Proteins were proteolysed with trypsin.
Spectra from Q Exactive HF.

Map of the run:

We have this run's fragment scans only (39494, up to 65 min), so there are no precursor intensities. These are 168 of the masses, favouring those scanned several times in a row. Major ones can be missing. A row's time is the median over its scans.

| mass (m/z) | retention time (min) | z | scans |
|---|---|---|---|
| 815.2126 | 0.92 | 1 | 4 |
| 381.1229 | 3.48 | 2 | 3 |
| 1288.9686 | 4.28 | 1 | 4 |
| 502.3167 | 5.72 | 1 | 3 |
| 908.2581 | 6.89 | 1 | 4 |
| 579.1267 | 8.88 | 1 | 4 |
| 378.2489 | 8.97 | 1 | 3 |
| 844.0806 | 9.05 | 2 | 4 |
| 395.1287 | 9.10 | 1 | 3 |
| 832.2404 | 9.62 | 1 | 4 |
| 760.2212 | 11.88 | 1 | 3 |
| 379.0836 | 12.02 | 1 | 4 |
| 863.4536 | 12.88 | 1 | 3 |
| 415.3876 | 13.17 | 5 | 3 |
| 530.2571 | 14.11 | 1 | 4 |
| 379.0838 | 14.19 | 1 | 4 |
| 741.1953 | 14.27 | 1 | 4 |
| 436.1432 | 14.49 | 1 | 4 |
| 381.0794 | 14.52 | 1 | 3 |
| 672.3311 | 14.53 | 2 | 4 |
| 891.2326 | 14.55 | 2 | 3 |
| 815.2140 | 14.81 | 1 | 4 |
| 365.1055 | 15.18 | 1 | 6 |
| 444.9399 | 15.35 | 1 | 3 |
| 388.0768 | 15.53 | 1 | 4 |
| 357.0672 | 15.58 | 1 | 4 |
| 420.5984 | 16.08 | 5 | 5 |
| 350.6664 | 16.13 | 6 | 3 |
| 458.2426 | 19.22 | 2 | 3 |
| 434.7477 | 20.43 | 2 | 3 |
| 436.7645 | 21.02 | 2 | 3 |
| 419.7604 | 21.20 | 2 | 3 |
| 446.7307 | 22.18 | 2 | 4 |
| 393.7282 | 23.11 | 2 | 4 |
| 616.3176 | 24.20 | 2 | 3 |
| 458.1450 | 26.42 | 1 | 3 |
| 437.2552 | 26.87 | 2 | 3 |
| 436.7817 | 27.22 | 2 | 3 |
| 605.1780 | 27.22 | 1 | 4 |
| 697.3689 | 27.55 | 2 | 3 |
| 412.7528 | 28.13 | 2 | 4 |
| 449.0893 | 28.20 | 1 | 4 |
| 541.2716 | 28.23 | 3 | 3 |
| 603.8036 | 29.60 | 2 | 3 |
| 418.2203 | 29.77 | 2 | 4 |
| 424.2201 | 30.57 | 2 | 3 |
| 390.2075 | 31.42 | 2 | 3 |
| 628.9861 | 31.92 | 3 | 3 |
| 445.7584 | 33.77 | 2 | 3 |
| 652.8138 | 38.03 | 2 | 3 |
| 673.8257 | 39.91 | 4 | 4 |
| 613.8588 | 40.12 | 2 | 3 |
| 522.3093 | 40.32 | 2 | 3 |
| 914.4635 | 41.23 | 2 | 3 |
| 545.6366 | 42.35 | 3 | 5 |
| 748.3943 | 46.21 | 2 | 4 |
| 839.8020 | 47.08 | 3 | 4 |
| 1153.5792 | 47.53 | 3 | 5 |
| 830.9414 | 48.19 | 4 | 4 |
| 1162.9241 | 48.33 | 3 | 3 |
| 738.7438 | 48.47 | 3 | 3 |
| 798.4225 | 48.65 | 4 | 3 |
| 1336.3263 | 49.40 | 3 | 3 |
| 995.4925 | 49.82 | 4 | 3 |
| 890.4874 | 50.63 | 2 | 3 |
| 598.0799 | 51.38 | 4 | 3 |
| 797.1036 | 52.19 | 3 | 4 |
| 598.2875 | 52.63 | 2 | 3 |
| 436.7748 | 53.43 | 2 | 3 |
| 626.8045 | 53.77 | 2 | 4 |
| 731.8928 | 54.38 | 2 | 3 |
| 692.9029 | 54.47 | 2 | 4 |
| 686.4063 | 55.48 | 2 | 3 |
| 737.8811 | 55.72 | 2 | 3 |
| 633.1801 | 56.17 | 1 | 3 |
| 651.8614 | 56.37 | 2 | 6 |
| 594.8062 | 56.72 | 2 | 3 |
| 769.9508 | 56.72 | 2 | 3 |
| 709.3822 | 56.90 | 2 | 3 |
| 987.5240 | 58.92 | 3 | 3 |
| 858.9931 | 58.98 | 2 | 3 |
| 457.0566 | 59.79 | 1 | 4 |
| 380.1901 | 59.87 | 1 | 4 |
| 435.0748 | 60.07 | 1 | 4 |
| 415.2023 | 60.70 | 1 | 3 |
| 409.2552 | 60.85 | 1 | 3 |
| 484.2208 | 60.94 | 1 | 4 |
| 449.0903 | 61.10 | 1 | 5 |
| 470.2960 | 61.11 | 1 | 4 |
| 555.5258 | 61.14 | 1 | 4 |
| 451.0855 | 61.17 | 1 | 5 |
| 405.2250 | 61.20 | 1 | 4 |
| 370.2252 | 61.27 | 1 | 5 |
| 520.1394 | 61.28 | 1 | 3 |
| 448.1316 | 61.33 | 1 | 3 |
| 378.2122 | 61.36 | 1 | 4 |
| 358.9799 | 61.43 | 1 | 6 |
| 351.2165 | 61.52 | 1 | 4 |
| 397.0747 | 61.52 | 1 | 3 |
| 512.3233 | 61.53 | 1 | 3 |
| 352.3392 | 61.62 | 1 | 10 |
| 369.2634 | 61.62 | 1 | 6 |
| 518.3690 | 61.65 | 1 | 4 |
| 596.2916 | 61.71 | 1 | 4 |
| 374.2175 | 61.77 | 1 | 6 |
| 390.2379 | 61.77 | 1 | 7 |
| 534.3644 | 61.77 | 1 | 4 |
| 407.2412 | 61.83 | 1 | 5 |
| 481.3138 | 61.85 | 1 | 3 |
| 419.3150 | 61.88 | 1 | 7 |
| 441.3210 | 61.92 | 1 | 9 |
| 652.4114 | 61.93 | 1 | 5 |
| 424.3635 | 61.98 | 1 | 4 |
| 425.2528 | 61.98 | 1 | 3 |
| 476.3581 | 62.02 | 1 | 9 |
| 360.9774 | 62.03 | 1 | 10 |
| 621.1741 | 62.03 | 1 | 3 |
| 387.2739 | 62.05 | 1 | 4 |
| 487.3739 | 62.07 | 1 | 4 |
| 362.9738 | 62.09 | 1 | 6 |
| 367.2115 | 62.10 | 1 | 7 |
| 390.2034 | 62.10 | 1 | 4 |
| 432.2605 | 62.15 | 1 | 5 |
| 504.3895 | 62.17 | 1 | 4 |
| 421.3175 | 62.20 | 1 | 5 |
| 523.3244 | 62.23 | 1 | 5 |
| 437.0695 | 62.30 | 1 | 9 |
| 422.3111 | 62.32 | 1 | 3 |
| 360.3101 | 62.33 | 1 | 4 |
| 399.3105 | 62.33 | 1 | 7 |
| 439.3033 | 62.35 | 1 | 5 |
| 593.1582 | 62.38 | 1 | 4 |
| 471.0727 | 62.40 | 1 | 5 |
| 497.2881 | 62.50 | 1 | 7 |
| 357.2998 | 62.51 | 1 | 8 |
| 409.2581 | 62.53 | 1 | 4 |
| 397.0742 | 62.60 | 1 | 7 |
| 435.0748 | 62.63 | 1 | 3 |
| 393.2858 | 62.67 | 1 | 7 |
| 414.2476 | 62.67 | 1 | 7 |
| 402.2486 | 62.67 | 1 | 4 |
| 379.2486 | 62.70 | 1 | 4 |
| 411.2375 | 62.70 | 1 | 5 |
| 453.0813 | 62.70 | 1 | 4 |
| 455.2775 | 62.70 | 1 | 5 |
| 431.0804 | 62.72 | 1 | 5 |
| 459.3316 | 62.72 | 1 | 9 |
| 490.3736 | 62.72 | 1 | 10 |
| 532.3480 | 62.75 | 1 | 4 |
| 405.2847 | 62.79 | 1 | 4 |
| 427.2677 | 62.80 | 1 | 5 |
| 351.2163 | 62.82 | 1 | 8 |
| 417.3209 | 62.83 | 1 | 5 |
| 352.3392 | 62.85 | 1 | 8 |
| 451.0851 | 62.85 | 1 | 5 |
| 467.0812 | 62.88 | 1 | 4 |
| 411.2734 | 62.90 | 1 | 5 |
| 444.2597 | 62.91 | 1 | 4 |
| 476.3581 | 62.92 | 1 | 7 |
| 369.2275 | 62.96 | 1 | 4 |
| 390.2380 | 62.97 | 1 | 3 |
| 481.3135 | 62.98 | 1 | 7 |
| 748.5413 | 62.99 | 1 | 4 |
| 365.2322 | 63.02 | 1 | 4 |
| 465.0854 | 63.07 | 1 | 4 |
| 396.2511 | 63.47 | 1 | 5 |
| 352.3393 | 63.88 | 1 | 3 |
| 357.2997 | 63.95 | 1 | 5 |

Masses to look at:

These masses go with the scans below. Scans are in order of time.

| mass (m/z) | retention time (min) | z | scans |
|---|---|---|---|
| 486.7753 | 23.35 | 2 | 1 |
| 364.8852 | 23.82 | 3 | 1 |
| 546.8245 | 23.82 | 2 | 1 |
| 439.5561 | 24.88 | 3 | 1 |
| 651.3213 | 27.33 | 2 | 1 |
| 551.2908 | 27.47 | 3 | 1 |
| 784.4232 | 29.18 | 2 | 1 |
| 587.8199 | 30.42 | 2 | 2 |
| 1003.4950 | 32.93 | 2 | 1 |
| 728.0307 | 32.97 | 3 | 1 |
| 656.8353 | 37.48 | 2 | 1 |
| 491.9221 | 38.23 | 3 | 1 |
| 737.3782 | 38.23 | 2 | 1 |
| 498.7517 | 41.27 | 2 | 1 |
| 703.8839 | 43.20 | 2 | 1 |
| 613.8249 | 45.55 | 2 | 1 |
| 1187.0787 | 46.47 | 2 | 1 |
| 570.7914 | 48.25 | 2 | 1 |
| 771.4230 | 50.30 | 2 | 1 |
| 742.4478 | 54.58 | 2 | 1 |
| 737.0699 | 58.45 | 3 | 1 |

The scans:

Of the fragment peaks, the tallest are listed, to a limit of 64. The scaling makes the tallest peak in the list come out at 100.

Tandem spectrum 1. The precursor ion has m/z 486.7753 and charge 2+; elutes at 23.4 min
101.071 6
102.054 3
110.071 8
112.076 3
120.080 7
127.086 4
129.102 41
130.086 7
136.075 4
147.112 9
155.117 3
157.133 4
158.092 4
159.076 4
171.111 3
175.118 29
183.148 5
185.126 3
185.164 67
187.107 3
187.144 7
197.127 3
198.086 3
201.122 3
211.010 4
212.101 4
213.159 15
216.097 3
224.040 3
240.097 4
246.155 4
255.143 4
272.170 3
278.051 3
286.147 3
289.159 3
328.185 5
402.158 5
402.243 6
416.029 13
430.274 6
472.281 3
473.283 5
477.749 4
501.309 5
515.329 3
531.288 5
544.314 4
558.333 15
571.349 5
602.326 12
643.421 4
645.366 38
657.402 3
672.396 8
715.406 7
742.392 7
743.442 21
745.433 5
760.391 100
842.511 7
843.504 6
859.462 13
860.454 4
Candidates:
* LVDSGAAIAR - 99%
Identified fragments:
  157.133 internal AI-CO
  158.092 y1-NH3
  175.118 y1
  185.126 internal AI
  185.164 a2
  198.086 internal SGA-H2O
  213.159 b2
  216.097 internal SGA
  246.155 y2
  328.185 b3
  430.274 y4
  501.309 y5
  558.333 y6
  645.366 y7
  760.391 y8
  859.462 y9

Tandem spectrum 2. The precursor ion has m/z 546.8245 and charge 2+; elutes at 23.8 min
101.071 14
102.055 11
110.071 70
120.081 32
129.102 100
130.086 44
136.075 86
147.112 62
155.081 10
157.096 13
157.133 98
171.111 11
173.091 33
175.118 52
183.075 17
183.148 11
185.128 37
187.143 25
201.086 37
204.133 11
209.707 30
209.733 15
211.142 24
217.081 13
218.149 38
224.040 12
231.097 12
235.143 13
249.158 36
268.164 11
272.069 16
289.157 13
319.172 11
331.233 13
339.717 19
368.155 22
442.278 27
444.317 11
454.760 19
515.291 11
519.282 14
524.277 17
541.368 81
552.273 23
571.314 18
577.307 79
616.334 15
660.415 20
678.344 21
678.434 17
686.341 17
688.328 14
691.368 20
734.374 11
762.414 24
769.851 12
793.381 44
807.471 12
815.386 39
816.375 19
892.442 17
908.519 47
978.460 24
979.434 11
Candidates:
* ALTEHPLIAK - 99%
Identified fragments:
  102.055 immonium E
  110.071 immonium H
  129.102 y1-H2O
  130.086 y1-NH3
  147.112 y1
  157.133 a2
  185.128 b2
  218.149 y2
  268.164 b3-H2O
  331.233 y3
  339.717 y6^2
  368.155 internal TEH
  444.317 y4
  454.760 y8^2
  541.368 y5
  552.273 b5
  678.434 y6
  762.414 b7
  807.471 y7
  908.519 y8

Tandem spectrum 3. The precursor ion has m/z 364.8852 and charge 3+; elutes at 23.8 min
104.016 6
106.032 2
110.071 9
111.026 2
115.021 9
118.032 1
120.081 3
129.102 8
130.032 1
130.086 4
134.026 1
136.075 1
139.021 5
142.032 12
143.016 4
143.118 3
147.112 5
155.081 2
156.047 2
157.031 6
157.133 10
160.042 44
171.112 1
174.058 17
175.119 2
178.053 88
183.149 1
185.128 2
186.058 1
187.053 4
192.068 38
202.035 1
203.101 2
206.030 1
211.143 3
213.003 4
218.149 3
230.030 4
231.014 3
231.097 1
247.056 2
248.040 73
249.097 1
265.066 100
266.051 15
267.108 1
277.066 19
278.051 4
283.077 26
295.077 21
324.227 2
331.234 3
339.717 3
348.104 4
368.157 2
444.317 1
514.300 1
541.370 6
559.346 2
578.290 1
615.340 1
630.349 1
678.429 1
Same neutral mass as scan 2, at another charge and at about the same time. Shared peaks include scan 2's b2, y1, y2, y3, y4, y5, y6 and y6^2.
Candidates:
* ALTEHPLIAK - 90%
Identified fragments:
  110.071 immonium H
  129.102 y1-H2O
  130.086 y1-NH3
  147.112 y1
  157.133 a2
  185.128 b2
  218.149 y2
  331.234 y3
  339.717 y6^2
  444.317 y4
  541.370 y5
  678.429 y6

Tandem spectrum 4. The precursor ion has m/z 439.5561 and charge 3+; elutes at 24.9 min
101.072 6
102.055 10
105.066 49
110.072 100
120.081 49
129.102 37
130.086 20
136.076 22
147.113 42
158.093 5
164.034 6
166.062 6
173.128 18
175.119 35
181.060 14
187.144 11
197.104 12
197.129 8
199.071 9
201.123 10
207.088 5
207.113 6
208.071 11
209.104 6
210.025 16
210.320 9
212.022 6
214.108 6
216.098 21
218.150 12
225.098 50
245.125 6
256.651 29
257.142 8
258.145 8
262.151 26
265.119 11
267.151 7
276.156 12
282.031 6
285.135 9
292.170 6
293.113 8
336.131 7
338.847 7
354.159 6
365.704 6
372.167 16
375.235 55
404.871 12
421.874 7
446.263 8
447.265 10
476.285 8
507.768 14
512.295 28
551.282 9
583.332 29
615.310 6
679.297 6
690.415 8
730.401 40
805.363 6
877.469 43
Candidates:
* SQSHFFAHLSR - 99%
Identified fragments:
  101.072 immonium Q
  110.072 immonium H
  120.081 immonium F
  158.093 y1-NH3
  173.128 internal LS-CO
  175.119 y1
  197.104 internal SH-CO
  199.071 b2-NH3
  201.123 internal LS
  207.088 internal SH-H2O
  209.104 internal AH
  216.098 b2
  225.098 internal SH
  245.125 y2-NH3
  256.651 y4^2
  257.142 internal HF-CO
  262.151 y2
  285.135 internal HF
  292.170 y5^2
  338.847 y8^3
  354.159 internal SHF-H2O
  365.704 y6^2
  372.167 internal SHF
  375.235 y3
  507.768 y8^2
  512.295 y4
  551.282 y9^2
  583.332 y5
  615.310 y10^2
  730.401 y6
  805.363 b7
  877.469 y7

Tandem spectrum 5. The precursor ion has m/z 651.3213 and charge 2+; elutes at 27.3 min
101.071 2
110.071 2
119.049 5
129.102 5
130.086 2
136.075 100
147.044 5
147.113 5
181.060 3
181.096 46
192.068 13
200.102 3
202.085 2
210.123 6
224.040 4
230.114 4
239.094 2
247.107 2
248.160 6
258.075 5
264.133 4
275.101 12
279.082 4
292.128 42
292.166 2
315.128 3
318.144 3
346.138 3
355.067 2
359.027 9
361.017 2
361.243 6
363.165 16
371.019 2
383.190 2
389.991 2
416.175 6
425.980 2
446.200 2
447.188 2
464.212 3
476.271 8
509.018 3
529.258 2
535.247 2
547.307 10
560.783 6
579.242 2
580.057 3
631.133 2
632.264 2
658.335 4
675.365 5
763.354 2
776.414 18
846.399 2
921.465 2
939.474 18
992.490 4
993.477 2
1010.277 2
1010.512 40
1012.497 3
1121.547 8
Candidates:
* YQAYTQADLTK - 99%
Identified fragments:
  101.071 immonium Q
  129.102 y1-H2O
  130.086 y1-NH3
  136.075 immonium Y
  147.113 y1
  200.102 internal QA
  230.114 internal TQ
  248.160 y2
  264.133 a2
  275.101 b2-NH3
  292.128 b2
  315.128 internal QAD
  346.138 b3-NH3
  361.243 y3
  363.165 b3
  416.175 internal TQAD
  464.212 internal QAYT
  476.271 y4
  547.307 y5
  560.783 y10-H2O^2
  658.335 y6-NH3
  675.365 y6
  776.414 y7
  921.465 y8-H2O
  939.474 y8
  993.477 y9-NH3
  1010.512 y9
  1121.547 y10-NH3

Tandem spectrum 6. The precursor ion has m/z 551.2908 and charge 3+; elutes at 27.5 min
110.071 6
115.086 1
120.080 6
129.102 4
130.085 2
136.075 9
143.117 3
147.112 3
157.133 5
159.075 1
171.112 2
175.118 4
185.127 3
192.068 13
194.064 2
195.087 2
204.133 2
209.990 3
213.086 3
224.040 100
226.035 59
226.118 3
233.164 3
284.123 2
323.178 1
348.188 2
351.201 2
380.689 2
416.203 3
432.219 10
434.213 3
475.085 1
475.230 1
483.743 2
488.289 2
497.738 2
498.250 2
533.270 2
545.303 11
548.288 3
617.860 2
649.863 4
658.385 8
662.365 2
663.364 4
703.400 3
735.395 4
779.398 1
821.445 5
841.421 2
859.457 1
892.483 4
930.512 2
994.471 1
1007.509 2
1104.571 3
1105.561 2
Candidates:
* HGKPQPDAYLLGAER - 99%
Identified fragments:
  110.071 immonium H
  136.075 immonium Y
  175.118 y1
  195.087 b2
  284.123 internal PDA
  323.178 b3
  348.188 internal AYL
  380.689 b7^2
  416.203 b8^2
  432.219 y4
  497.738 b9^2
  545.303 y5
  548.288 b5
  658.385 y6
  821.445 y7
  892.483 y8
  994.471 b9
  1007.509 y9
  1104.571 y10

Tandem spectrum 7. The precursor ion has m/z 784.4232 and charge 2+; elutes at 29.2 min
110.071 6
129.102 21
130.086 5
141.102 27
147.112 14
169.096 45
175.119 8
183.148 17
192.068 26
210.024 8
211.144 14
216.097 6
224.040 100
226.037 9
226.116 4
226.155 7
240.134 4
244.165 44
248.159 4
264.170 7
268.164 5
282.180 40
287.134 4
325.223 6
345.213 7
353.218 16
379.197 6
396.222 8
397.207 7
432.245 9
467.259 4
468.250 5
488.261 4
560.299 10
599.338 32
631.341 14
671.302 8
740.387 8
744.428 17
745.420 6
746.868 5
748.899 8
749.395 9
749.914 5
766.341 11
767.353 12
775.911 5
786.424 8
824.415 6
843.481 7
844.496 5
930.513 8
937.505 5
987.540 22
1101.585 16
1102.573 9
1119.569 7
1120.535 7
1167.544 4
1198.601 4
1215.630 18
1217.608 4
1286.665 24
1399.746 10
Candidates:
* APLANNGSVLAQSTPK - 99%
Identified fragments:
  129.102 y1-H2O
  130.086 y1-NH3
  141.102 a2
  147.112 y1
  169.096 b2
  183.148 internal PL-CO
  211.144 internal PL
  216.097 internal QS
  226.155 y2-H2O
  244.165 y2
  264.170 b3-H2O
  282.180 b3
  287.134 internal AQS
  325.223 a4
  345.213 y3
  353.218 b4
  396.222 internal PLAN
  432.245 y4
  467.259 b5
  560.299 y5
  631.341 y6
  740.387 y15-NH3^2
  744.428 y7
  748.899 y15^2
  749.395 y15^2 M+1
  775.911 parent-NH3^2
  824.415 b9
  843.481 y8
  930.513 y9
  937.505 b10
  987.540 y10
  1101.585 y11
  1119.569 b12-NH3
  1198.601 y12-NH3
  1215.630 y12
  1286.665 y13
  1399.746 y14

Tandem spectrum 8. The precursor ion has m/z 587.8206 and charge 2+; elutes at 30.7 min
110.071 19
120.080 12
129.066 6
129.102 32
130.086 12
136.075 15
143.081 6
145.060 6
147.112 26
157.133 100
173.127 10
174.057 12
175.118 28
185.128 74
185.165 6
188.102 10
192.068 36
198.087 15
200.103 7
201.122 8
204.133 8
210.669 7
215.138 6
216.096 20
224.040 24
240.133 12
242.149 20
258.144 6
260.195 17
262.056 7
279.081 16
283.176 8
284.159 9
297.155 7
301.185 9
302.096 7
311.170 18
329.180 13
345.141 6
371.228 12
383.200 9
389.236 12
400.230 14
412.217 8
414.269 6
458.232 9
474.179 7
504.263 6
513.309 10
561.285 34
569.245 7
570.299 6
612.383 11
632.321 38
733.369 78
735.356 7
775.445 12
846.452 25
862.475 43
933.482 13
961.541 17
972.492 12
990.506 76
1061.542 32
Candidates:
* LAGSLTAGDELK - 99%
Identified fragments:
  129.066 internal AG
  129.102 y1-H2O
  130.086 y1-NH3
  145.060 internal GS
  147.112 y1
  157.133 a2
  173.127 internal SL-CO
  185.128 b2
  198.087 internal AGS-H2O
  201.122 internal SL
  215.138 internal LT
  216.096 internal AGS
  240.133 internal GSL-H2O
  242.149 b3
  258.144 internal GSL
  260.195 y2
  301.185 a4
  302.096 internal GDE
  311.170 b4-H2O
  329.180 b4
  345.141 internal TAGD
  371.228 y3-H2O
  389.236 y3
  504.263 y4
  561.285 y5
  632.321 y6
  733.369 y7
  846.452 y8
  933.482 y9
  972.492 y10-H2O
  990.506 y10
  1061.542 y11

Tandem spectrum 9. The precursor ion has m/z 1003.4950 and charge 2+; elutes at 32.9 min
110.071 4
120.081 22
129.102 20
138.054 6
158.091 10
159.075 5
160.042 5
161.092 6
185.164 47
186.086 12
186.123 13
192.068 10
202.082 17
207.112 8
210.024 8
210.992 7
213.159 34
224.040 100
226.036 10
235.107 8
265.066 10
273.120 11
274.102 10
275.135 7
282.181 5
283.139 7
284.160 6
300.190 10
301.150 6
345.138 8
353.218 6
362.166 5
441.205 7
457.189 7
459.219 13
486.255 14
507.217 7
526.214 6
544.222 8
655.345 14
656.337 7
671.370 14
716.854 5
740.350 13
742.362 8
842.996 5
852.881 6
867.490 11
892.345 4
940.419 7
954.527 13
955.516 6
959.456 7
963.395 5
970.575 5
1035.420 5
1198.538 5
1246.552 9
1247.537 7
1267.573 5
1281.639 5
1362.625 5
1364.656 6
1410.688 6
Candidates:
* LVSADGKPVSPTEESFSNAA - 90%
Identified fragments:
  120.081 immonium F
  161.092 y2
  185.164 a2
  213.159 b2
  273.120 internal SNA
  274.102 internal SAD
  275.135 y3
  282.181 b3-H2O
  284.160 internal PVS
  300.190 b3
  301.150 internal DGK
  345.138 y4-NH3
  353.218 b4-H2O
  362.166 y4
  457.189 internal PTEE
  486.255 b5
  544.222 internal PTEES
  671.370 b7
  867.490 b9
  954.527 b10
  1035.420 y10-NH3

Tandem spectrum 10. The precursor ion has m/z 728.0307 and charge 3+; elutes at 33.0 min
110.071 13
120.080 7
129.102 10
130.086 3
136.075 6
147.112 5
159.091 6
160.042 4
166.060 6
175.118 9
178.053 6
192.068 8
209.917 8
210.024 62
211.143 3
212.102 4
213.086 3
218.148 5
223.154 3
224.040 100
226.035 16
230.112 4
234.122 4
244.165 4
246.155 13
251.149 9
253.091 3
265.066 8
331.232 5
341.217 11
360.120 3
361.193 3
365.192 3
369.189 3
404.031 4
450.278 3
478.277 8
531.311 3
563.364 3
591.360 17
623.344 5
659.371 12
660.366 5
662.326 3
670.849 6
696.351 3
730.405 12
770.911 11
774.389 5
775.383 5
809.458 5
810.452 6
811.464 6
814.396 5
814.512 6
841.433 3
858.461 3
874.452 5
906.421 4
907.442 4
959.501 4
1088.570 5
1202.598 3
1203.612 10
Candidates:
* GVAHILPDM(+15.99)SGETQAGAAELAK - 99%
Identified fragments:
  110.071 immonium H
  129.102 a2
  130.086 y1-NH3
  147.112 y1
  218.148 y2
  331.232 y3
  360.120 internal PDM(+15.99)
  365.192 b4
  450.278 a5
  478.277 b5
  531.311 y5
  563.364 a6
  591.360 b6
  659.371 y7
  730.405 y8
  841.433 y9-NH3
  858.461 y9
  959.501 y10
  1088.570 y11

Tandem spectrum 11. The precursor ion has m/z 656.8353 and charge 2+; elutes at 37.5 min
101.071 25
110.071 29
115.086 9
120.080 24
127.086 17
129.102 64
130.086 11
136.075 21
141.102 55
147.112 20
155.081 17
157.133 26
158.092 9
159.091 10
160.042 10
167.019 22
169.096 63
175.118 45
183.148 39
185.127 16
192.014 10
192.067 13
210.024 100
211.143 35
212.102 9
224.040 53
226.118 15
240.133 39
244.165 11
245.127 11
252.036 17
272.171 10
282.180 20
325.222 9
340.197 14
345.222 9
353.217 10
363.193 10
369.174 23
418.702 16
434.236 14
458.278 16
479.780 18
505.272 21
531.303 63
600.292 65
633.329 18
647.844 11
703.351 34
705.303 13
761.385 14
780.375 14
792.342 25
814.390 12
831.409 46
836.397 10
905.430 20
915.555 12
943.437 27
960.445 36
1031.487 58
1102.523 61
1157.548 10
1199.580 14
Candidates:
* LPAAEQGDWGLR - 99%
Identified fragments:
  101.071 immonium Q
  158.092 y1-NH3
  159.091 immonium W
  175.118 y1
  183.148 a2
  211.143 b2
  240.133 internal PAA
  282.180 b3
  325.222 a4
  345.222 y3
  353.217 b4
  369.174 internal PAAE
  531.303 y4
  600.292 y11^2
  703.351 y6
  831.409 y7
  960.445 y8
  1031.487 y9
  1102.523 y10
  1199.580 y11
Likely also present: EDKPTSSKPGAPFITSTLQQAASTR [z=4] - y4 434.236, y5 505.272, y6 633.329, y7 761.385

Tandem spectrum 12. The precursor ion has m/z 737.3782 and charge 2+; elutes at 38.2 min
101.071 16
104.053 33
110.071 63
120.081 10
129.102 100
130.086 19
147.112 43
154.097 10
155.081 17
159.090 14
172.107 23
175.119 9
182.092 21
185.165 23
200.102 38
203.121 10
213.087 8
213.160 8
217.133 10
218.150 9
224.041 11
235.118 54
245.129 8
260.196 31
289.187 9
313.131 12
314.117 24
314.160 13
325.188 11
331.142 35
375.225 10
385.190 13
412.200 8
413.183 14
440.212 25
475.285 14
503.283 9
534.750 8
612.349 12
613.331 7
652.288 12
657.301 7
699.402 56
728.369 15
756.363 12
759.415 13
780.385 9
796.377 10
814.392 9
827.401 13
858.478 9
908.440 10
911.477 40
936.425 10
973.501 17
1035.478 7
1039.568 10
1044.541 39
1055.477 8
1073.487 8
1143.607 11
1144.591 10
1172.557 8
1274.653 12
Candidates:
* QAMVADVFHSVAAK - 99%
Identified fragments:
  101.071 a1
  104.053 immonium M
  110.071 immonium H
  120.081 immonium F
  129.102 y1-H2O
  130.086 y1-NH3
  147.112 y1
  172.107 a2
  182.092 b2-H2O
  200.102 b2
  218.150 y2
  289.187 y3
  313.131 b3-H2O
  314.117 b3-NH3
  331.142 b3
  412.200 b4-H2O
  413.183 b4-NH3
  475.285 y5
  534.750 b10-H2O^2
  612.349 y6
  728.369 parent-H2O^2
  759.415 y7
  858.478 y8
  973.501 y9
  1044.541 y10
  1143.607 y11
  1274.653 y12
Likely also present: HPPFFSTMQVKPDPVQDIK [z=3] - b2 235.118, y2 260.196, y3 375.225, y4 503.283, y6 699.402, y8 911.477, y9 1039.568, b9 1073.487, b10 1172.557

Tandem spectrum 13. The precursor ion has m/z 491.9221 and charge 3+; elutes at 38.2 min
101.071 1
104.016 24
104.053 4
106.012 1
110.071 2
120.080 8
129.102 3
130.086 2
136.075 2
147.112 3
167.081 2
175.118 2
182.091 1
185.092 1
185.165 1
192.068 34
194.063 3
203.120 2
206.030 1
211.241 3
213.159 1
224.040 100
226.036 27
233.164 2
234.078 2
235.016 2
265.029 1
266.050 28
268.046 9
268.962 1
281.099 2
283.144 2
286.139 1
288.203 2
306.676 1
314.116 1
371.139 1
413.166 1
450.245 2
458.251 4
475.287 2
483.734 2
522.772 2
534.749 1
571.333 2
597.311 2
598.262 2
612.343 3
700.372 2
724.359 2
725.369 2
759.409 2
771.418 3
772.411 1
Same neutral mass as scan 12, in a different charge state and at about the same time. Recurring here: scan 12's y1, y5, y6 and y7.
Candidates:
* QAMVADVFHSVAAK - 90%
Identified fragments:
  101.071 a1
  104.053 immonium M
  110.071 immonium H
  120.080 immonium F
  129.102 y1-H2O
  130.086 y1-NH3
  147.112 y1
  182.091 b2-H2O
  306.676 y6^2
  314.116 b3-NH3
  458.251 y5-NH3
  475.287 y5
  522.772 y10^2
  534.749 b10-H2O^2
  598.262 b6-H2O
  612.343 y6
  759.409 y7

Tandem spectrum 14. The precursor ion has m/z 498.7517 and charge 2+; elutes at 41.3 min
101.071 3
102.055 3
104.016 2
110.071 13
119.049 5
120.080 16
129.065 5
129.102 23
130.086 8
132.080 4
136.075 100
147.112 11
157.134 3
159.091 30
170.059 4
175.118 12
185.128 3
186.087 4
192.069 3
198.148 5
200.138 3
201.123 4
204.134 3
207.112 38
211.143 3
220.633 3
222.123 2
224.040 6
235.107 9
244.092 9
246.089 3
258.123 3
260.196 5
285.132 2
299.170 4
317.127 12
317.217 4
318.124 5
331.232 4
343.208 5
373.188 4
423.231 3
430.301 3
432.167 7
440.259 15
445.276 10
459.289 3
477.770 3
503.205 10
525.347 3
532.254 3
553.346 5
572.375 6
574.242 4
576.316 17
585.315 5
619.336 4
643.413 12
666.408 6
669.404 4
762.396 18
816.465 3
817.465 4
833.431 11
Candidates:
* YAWMNAIK - 99%
Identified fragments:
  129.102 y1-H2O
  130.086 y1-NH3
  136.075 immonium Y
  147.112 y1
  157.134 internal AI-CO
  159.091 immonium W
  185.128 internal AI
  186.087 internal NA
  207.112 a2
  235.107 b2
  246.089 internal MN
  258.123 internal AW
  260.196 y2
  299.170 internal NAI
  317.127 internal MNA
  318.124 internal WM
  331.232 y3
  373.188 y6-NH3^2
  432.167 internal WMN
  445.276 y4
  503.205 internal AWMN
  576.316 y5
  762.396 y6
  833.431 y7

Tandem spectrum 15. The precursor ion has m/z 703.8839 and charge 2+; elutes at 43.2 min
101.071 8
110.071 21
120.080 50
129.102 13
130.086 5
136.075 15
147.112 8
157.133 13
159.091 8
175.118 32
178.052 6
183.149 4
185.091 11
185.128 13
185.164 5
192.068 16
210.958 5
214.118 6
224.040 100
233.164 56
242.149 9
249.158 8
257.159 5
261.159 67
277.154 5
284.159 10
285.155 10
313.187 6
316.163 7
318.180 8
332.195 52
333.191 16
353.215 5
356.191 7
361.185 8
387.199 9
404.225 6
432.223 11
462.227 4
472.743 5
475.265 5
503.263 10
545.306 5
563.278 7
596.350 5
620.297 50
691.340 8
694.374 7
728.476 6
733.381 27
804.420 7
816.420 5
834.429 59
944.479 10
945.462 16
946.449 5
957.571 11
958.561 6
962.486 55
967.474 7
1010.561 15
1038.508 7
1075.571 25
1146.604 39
Candidates:
* FLALQTLGTESAR - 99%
Identified fragments:
  101.071 immonium Q
  120.080 immonium F
  157.133 internal LA-CO
  175.118 y1
  185.128 internal LA
  233.164 a2
  242.149 internal LQ
  261.159 b2
  313.187 internal ALQ
  316.163 y3-NH3
  332.195 b3
  333.191 y3
  462.227 y4
  472.743 y9-H2O^2
  563.278 y5
  620.297 y6
  733.381 y7
  816.420 y8-H2O
  834.429 y8
  944.479 y9-H2O
  945.462 y9-NH3
  962.486 y9
  1075.571 y10
  1146.604 y11

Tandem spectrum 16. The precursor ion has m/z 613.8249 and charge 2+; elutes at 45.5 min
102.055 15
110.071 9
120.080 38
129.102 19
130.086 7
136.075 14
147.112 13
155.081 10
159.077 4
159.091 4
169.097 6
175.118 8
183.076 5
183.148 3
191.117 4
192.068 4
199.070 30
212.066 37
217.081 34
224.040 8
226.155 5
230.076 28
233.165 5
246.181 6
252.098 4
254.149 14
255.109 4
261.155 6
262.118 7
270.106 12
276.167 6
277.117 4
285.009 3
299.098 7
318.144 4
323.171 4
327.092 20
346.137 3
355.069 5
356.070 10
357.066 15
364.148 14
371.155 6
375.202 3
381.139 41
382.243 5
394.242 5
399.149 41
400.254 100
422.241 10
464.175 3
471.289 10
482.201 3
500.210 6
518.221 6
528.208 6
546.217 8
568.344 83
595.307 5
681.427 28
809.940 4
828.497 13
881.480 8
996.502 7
Candidates:
* (-17.03)-QASEFLPAPGVK - 99%
Identified fragments:
  102.055 immonium E
  120.080 immonium F
  129.102 y1-H2O
  130.086 y1-NH3
  147.112 y1
  155.081 a2
  159.077 internal AS
  169.097 internal PA
  183.076 b2
  199.070 internal SE-H2O
  217.081 internal SE
  246.181 y2
  252.098 b3-H2O
  254.149 internal PGV
  270.106 b3
  277.117 internal EF
  323.171 internal PAPG
  346.137 internal SEF-H2O
  364.148 internal SEF
  371.155 a4
  381.139 b4-H2O
  382.243 y4-H2O
  399.149 b4
  400.254 y4
  422.241 internal PAPGV
  471.289 y5
  518.221 a5
  528.208 b5-H2O
  546.217 b5
  568.344 y6
  681.427 y7
  828.497 y8

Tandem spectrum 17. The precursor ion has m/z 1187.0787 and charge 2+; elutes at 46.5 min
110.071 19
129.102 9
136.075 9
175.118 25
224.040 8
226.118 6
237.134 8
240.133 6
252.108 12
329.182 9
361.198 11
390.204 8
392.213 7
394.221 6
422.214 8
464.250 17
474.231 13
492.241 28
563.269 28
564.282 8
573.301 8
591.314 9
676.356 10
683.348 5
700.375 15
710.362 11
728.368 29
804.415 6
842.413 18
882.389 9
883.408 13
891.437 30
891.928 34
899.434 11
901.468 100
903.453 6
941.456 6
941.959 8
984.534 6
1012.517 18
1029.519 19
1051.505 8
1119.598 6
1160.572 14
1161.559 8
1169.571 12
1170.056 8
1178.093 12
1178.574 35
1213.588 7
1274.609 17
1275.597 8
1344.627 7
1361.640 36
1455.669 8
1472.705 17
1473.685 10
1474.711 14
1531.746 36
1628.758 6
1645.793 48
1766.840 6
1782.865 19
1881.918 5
Candidates:
* TGLGYVHNGLSNMQPQIAMWR - 99%
Identified fragments:
  110.071 immonium H
  136.075 immonium Y
  175.118 y1
  226.118 internal QP
  237.134 internal VH
  252.108 internal HN
  329.182 b4
  361.198 y2
  422.214 internal HNGL
  464.250 a5
  474.231 b5-H2O
  492.241 b5
  563.269 y4
  573.301 b6-H2O
  591.314 b6
  676.356 y5
  700.375 a7
  710.362 b7-H2O
  728.368 b7
  804.415 y6
  842.413 b8
  883.408 y15-NH3^2
  891.928 y15^2
  899.434 b9
  901.468 y7
  941.456 b18^2
  941.959 b18^2 M+1
  1012.517 b10
  1029.519 y8
  1051.505 y18^2
  1160.572 y9
  1178.574 parent-NH3^2
  1213.588 b12
  1274.609 y10
  1344.627 b13
  1361.640 y11
  1455.669 b14-NH3
  1472.705 b14
  1474.711 y12
  1531.746 y13
  1628.758 y14-NH3
  1645.793 y14
  1782.865 y15
  1881.918 b18

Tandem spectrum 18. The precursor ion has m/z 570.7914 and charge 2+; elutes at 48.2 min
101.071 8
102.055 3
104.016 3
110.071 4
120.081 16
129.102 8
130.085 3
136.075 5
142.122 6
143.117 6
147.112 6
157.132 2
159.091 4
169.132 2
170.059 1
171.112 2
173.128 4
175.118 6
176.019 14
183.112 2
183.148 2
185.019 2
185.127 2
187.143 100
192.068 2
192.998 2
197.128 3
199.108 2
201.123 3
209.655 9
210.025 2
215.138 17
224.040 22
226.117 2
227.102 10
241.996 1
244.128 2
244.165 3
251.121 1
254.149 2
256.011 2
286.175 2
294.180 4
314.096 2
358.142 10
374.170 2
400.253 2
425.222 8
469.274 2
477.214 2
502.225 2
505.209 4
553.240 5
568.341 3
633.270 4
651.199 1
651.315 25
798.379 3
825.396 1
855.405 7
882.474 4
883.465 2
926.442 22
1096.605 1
Candidates:
* TIAGFPEMFK - 99%
Identified fragments:
  102.055 immonium E
  120.081 immonium F
  129.102 y1-H2O
  130.085 y1-NH3
  147.112 y1
  157.132 internal IA-CO
  185.127 internal IA
  187.143 a2
  197.128 b2-H2O
  199.108 internal PE-CO
  215.138 b2
  227.102 internal PE
  286.175 b3
  294.180 y2
  358.142 internal PEM
  374.170 internal FPE
  425.222 y3
  505.209 internal FPEM
  651.315 y5
  798.379 y6
  855.405 y7
  926.442 y8

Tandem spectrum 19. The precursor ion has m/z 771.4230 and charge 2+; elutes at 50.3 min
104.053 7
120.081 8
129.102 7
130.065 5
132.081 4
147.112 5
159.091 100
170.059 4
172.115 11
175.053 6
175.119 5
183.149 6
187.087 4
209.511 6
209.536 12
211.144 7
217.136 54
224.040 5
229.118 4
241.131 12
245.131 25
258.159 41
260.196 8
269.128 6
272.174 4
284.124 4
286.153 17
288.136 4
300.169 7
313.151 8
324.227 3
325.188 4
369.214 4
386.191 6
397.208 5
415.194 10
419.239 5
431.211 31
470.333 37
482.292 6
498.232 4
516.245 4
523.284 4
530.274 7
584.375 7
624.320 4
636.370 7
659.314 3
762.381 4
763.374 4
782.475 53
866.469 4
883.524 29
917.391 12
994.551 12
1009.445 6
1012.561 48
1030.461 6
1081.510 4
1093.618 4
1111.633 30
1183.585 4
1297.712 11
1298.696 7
Candidates:
* MIWVETPTNPLLK - 99%
Identified fragments:
  104.053 immonium M
  129.102 y1-H2O
  147.112 y1
  159.091 immonium W
  183.149 internal PL-CO
  211.144 internal PL
  217.136 a2
  229.118 internal VE
  245.131 b2
  258.159 internal WV-CO
  260.196 y2
  272.174 internal IW-CO
  286.153 internal WV
  300.169 internal IW
  313.151 internal PTN
  324.227 internal PLL
  325.188 internal NPL
  415.194 internal WVE
  431.211 b3
  470.333 y4
  516.245 internal WVET
  523.284 internal PTNPL
  530.274 b4
  584.375 y5
  636.370 internal PTNPLL
  659.314 b5
  782.475 y7
  883.524 y8
  994.551 y9-H2O
  1012.561 y9
  1093.618 y10-H2O
  1111.633 y10
  1297.712 y11

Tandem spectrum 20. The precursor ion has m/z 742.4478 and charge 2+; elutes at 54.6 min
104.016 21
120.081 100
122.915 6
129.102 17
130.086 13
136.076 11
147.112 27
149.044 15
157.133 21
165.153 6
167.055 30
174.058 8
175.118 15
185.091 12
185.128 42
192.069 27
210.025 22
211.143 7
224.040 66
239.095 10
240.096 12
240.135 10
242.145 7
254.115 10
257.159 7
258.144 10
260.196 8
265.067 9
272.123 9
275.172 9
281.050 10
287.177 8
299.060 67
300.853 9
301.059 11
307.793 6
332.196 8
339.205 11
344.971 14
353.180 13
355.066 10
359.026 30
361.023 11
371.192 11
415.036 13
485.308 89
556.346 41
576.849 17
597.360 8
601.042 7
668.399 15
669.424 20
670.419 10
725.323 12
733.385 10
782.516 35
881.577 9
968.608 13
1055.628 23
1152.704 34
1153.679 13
Candidates:
* IAFPSSVLLAPLQK - 99%
Identified fragments:
  120.081 immonium F
  129.102 y1-H2O
  130.086 y1-NH3
  147.112 y1
  157.133 a2
  185.091 internal PS
  185.128 b2
  211.143 internal PL
  254.115 internal PSS-H2O
  257.159 y2-H2O
  258.144 y2-NH3
  272.123 internal PSS
  275.172 y2
  332.196 b3
  371.192 internal PSSV
  485.308 y4
  556.346 y5
  576.849 y11^2
  597.360 internal PSSVLL
  669.424 y6
  782.516 y7
  881.577 y8
  968.608 y9
  1055.628 y10
  1152.704 y11

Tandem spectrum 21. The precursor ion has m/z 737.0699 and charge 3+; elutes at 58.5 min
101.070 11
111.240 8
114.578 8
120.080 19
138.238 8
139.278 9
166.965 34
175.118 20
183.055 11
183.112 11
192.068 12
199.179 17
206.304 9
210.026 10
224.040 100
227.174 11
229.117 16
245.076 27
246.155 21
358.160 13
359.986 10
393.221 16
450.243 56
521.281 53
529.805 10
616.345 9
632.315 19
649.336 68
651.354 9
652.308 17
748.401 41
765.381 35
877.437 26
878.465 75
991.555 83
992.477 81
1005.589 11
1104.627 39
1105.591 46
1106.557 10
Candidates:
* VTQEHGILLIIDEVQAGFAR - 99%
Identified fragments:
  101.070 immonium Q
  120.080 immonium F
  175.118 y1
  183.112 b2-H2O
  199.179 internal IL-CO
  227.174 internal IL
  229.117 internal ID
  245.076 internal DE
  246.155 y2
  358.160 internal IDE
  393.221 y3
  450.243 y4
  521.281 y5
  632.315 y6-NH3
  649.336 y6
  652.308 b6
  748.401 y7
  765.381 b7
  877.437 y8
  878.465 b8
  991.555 b9
  992.477 y9
  1104.627 b10

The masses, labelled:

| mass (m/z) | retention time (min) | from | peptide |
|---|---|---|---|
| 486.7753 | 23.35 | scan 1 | LVDSGAAIAR |
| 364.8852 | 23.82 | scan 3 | ALTEHPLIAK |
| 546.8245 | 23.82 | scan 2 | ALTEHPLIAK |
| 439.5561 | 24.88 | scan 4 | SQSHFFAHLSR |
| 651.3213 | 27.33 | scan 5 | YQAYTQADLTK |
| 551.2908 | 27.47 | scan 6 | HGKPQPDAYLLGAER |
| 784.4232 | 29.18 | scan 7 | APLANNGSVLAQSTPK |
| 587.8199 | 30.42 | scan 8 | LAGSLTAGDELK |
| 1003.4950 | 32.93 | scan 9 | LVSADGKPVSPTEESFSNAA |
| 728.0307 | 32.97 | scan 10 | GVAHILPDM(+15.99)SGETQAGAAELAK |
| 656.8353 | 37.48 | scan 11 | LPAAEQGDWGLR |
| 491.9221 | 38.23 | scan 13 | QAMVADVFHSVAAK |
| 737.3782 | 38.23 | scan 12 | QAMVADVFHSVAAK |
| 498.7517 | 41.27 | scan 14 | YAWMNAIK |
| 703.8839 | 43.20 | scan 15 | FLALQTLGTESAR |
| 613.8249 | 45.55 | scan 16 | (-17.03)-QASEFLPAPGVK |
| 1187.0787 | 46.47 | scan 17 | TGLGYVHNGLSNMQPQIAMWR |
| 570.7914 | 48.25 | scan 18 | TIAGFPEMFK |
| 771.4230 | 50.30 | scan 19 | MIWVETPTNPLLK |
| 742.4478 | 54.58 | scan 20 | IAFPSSVLLAPLQK |
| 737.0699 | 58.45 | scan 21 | VTQEHGILLIIDEVQAGFAR |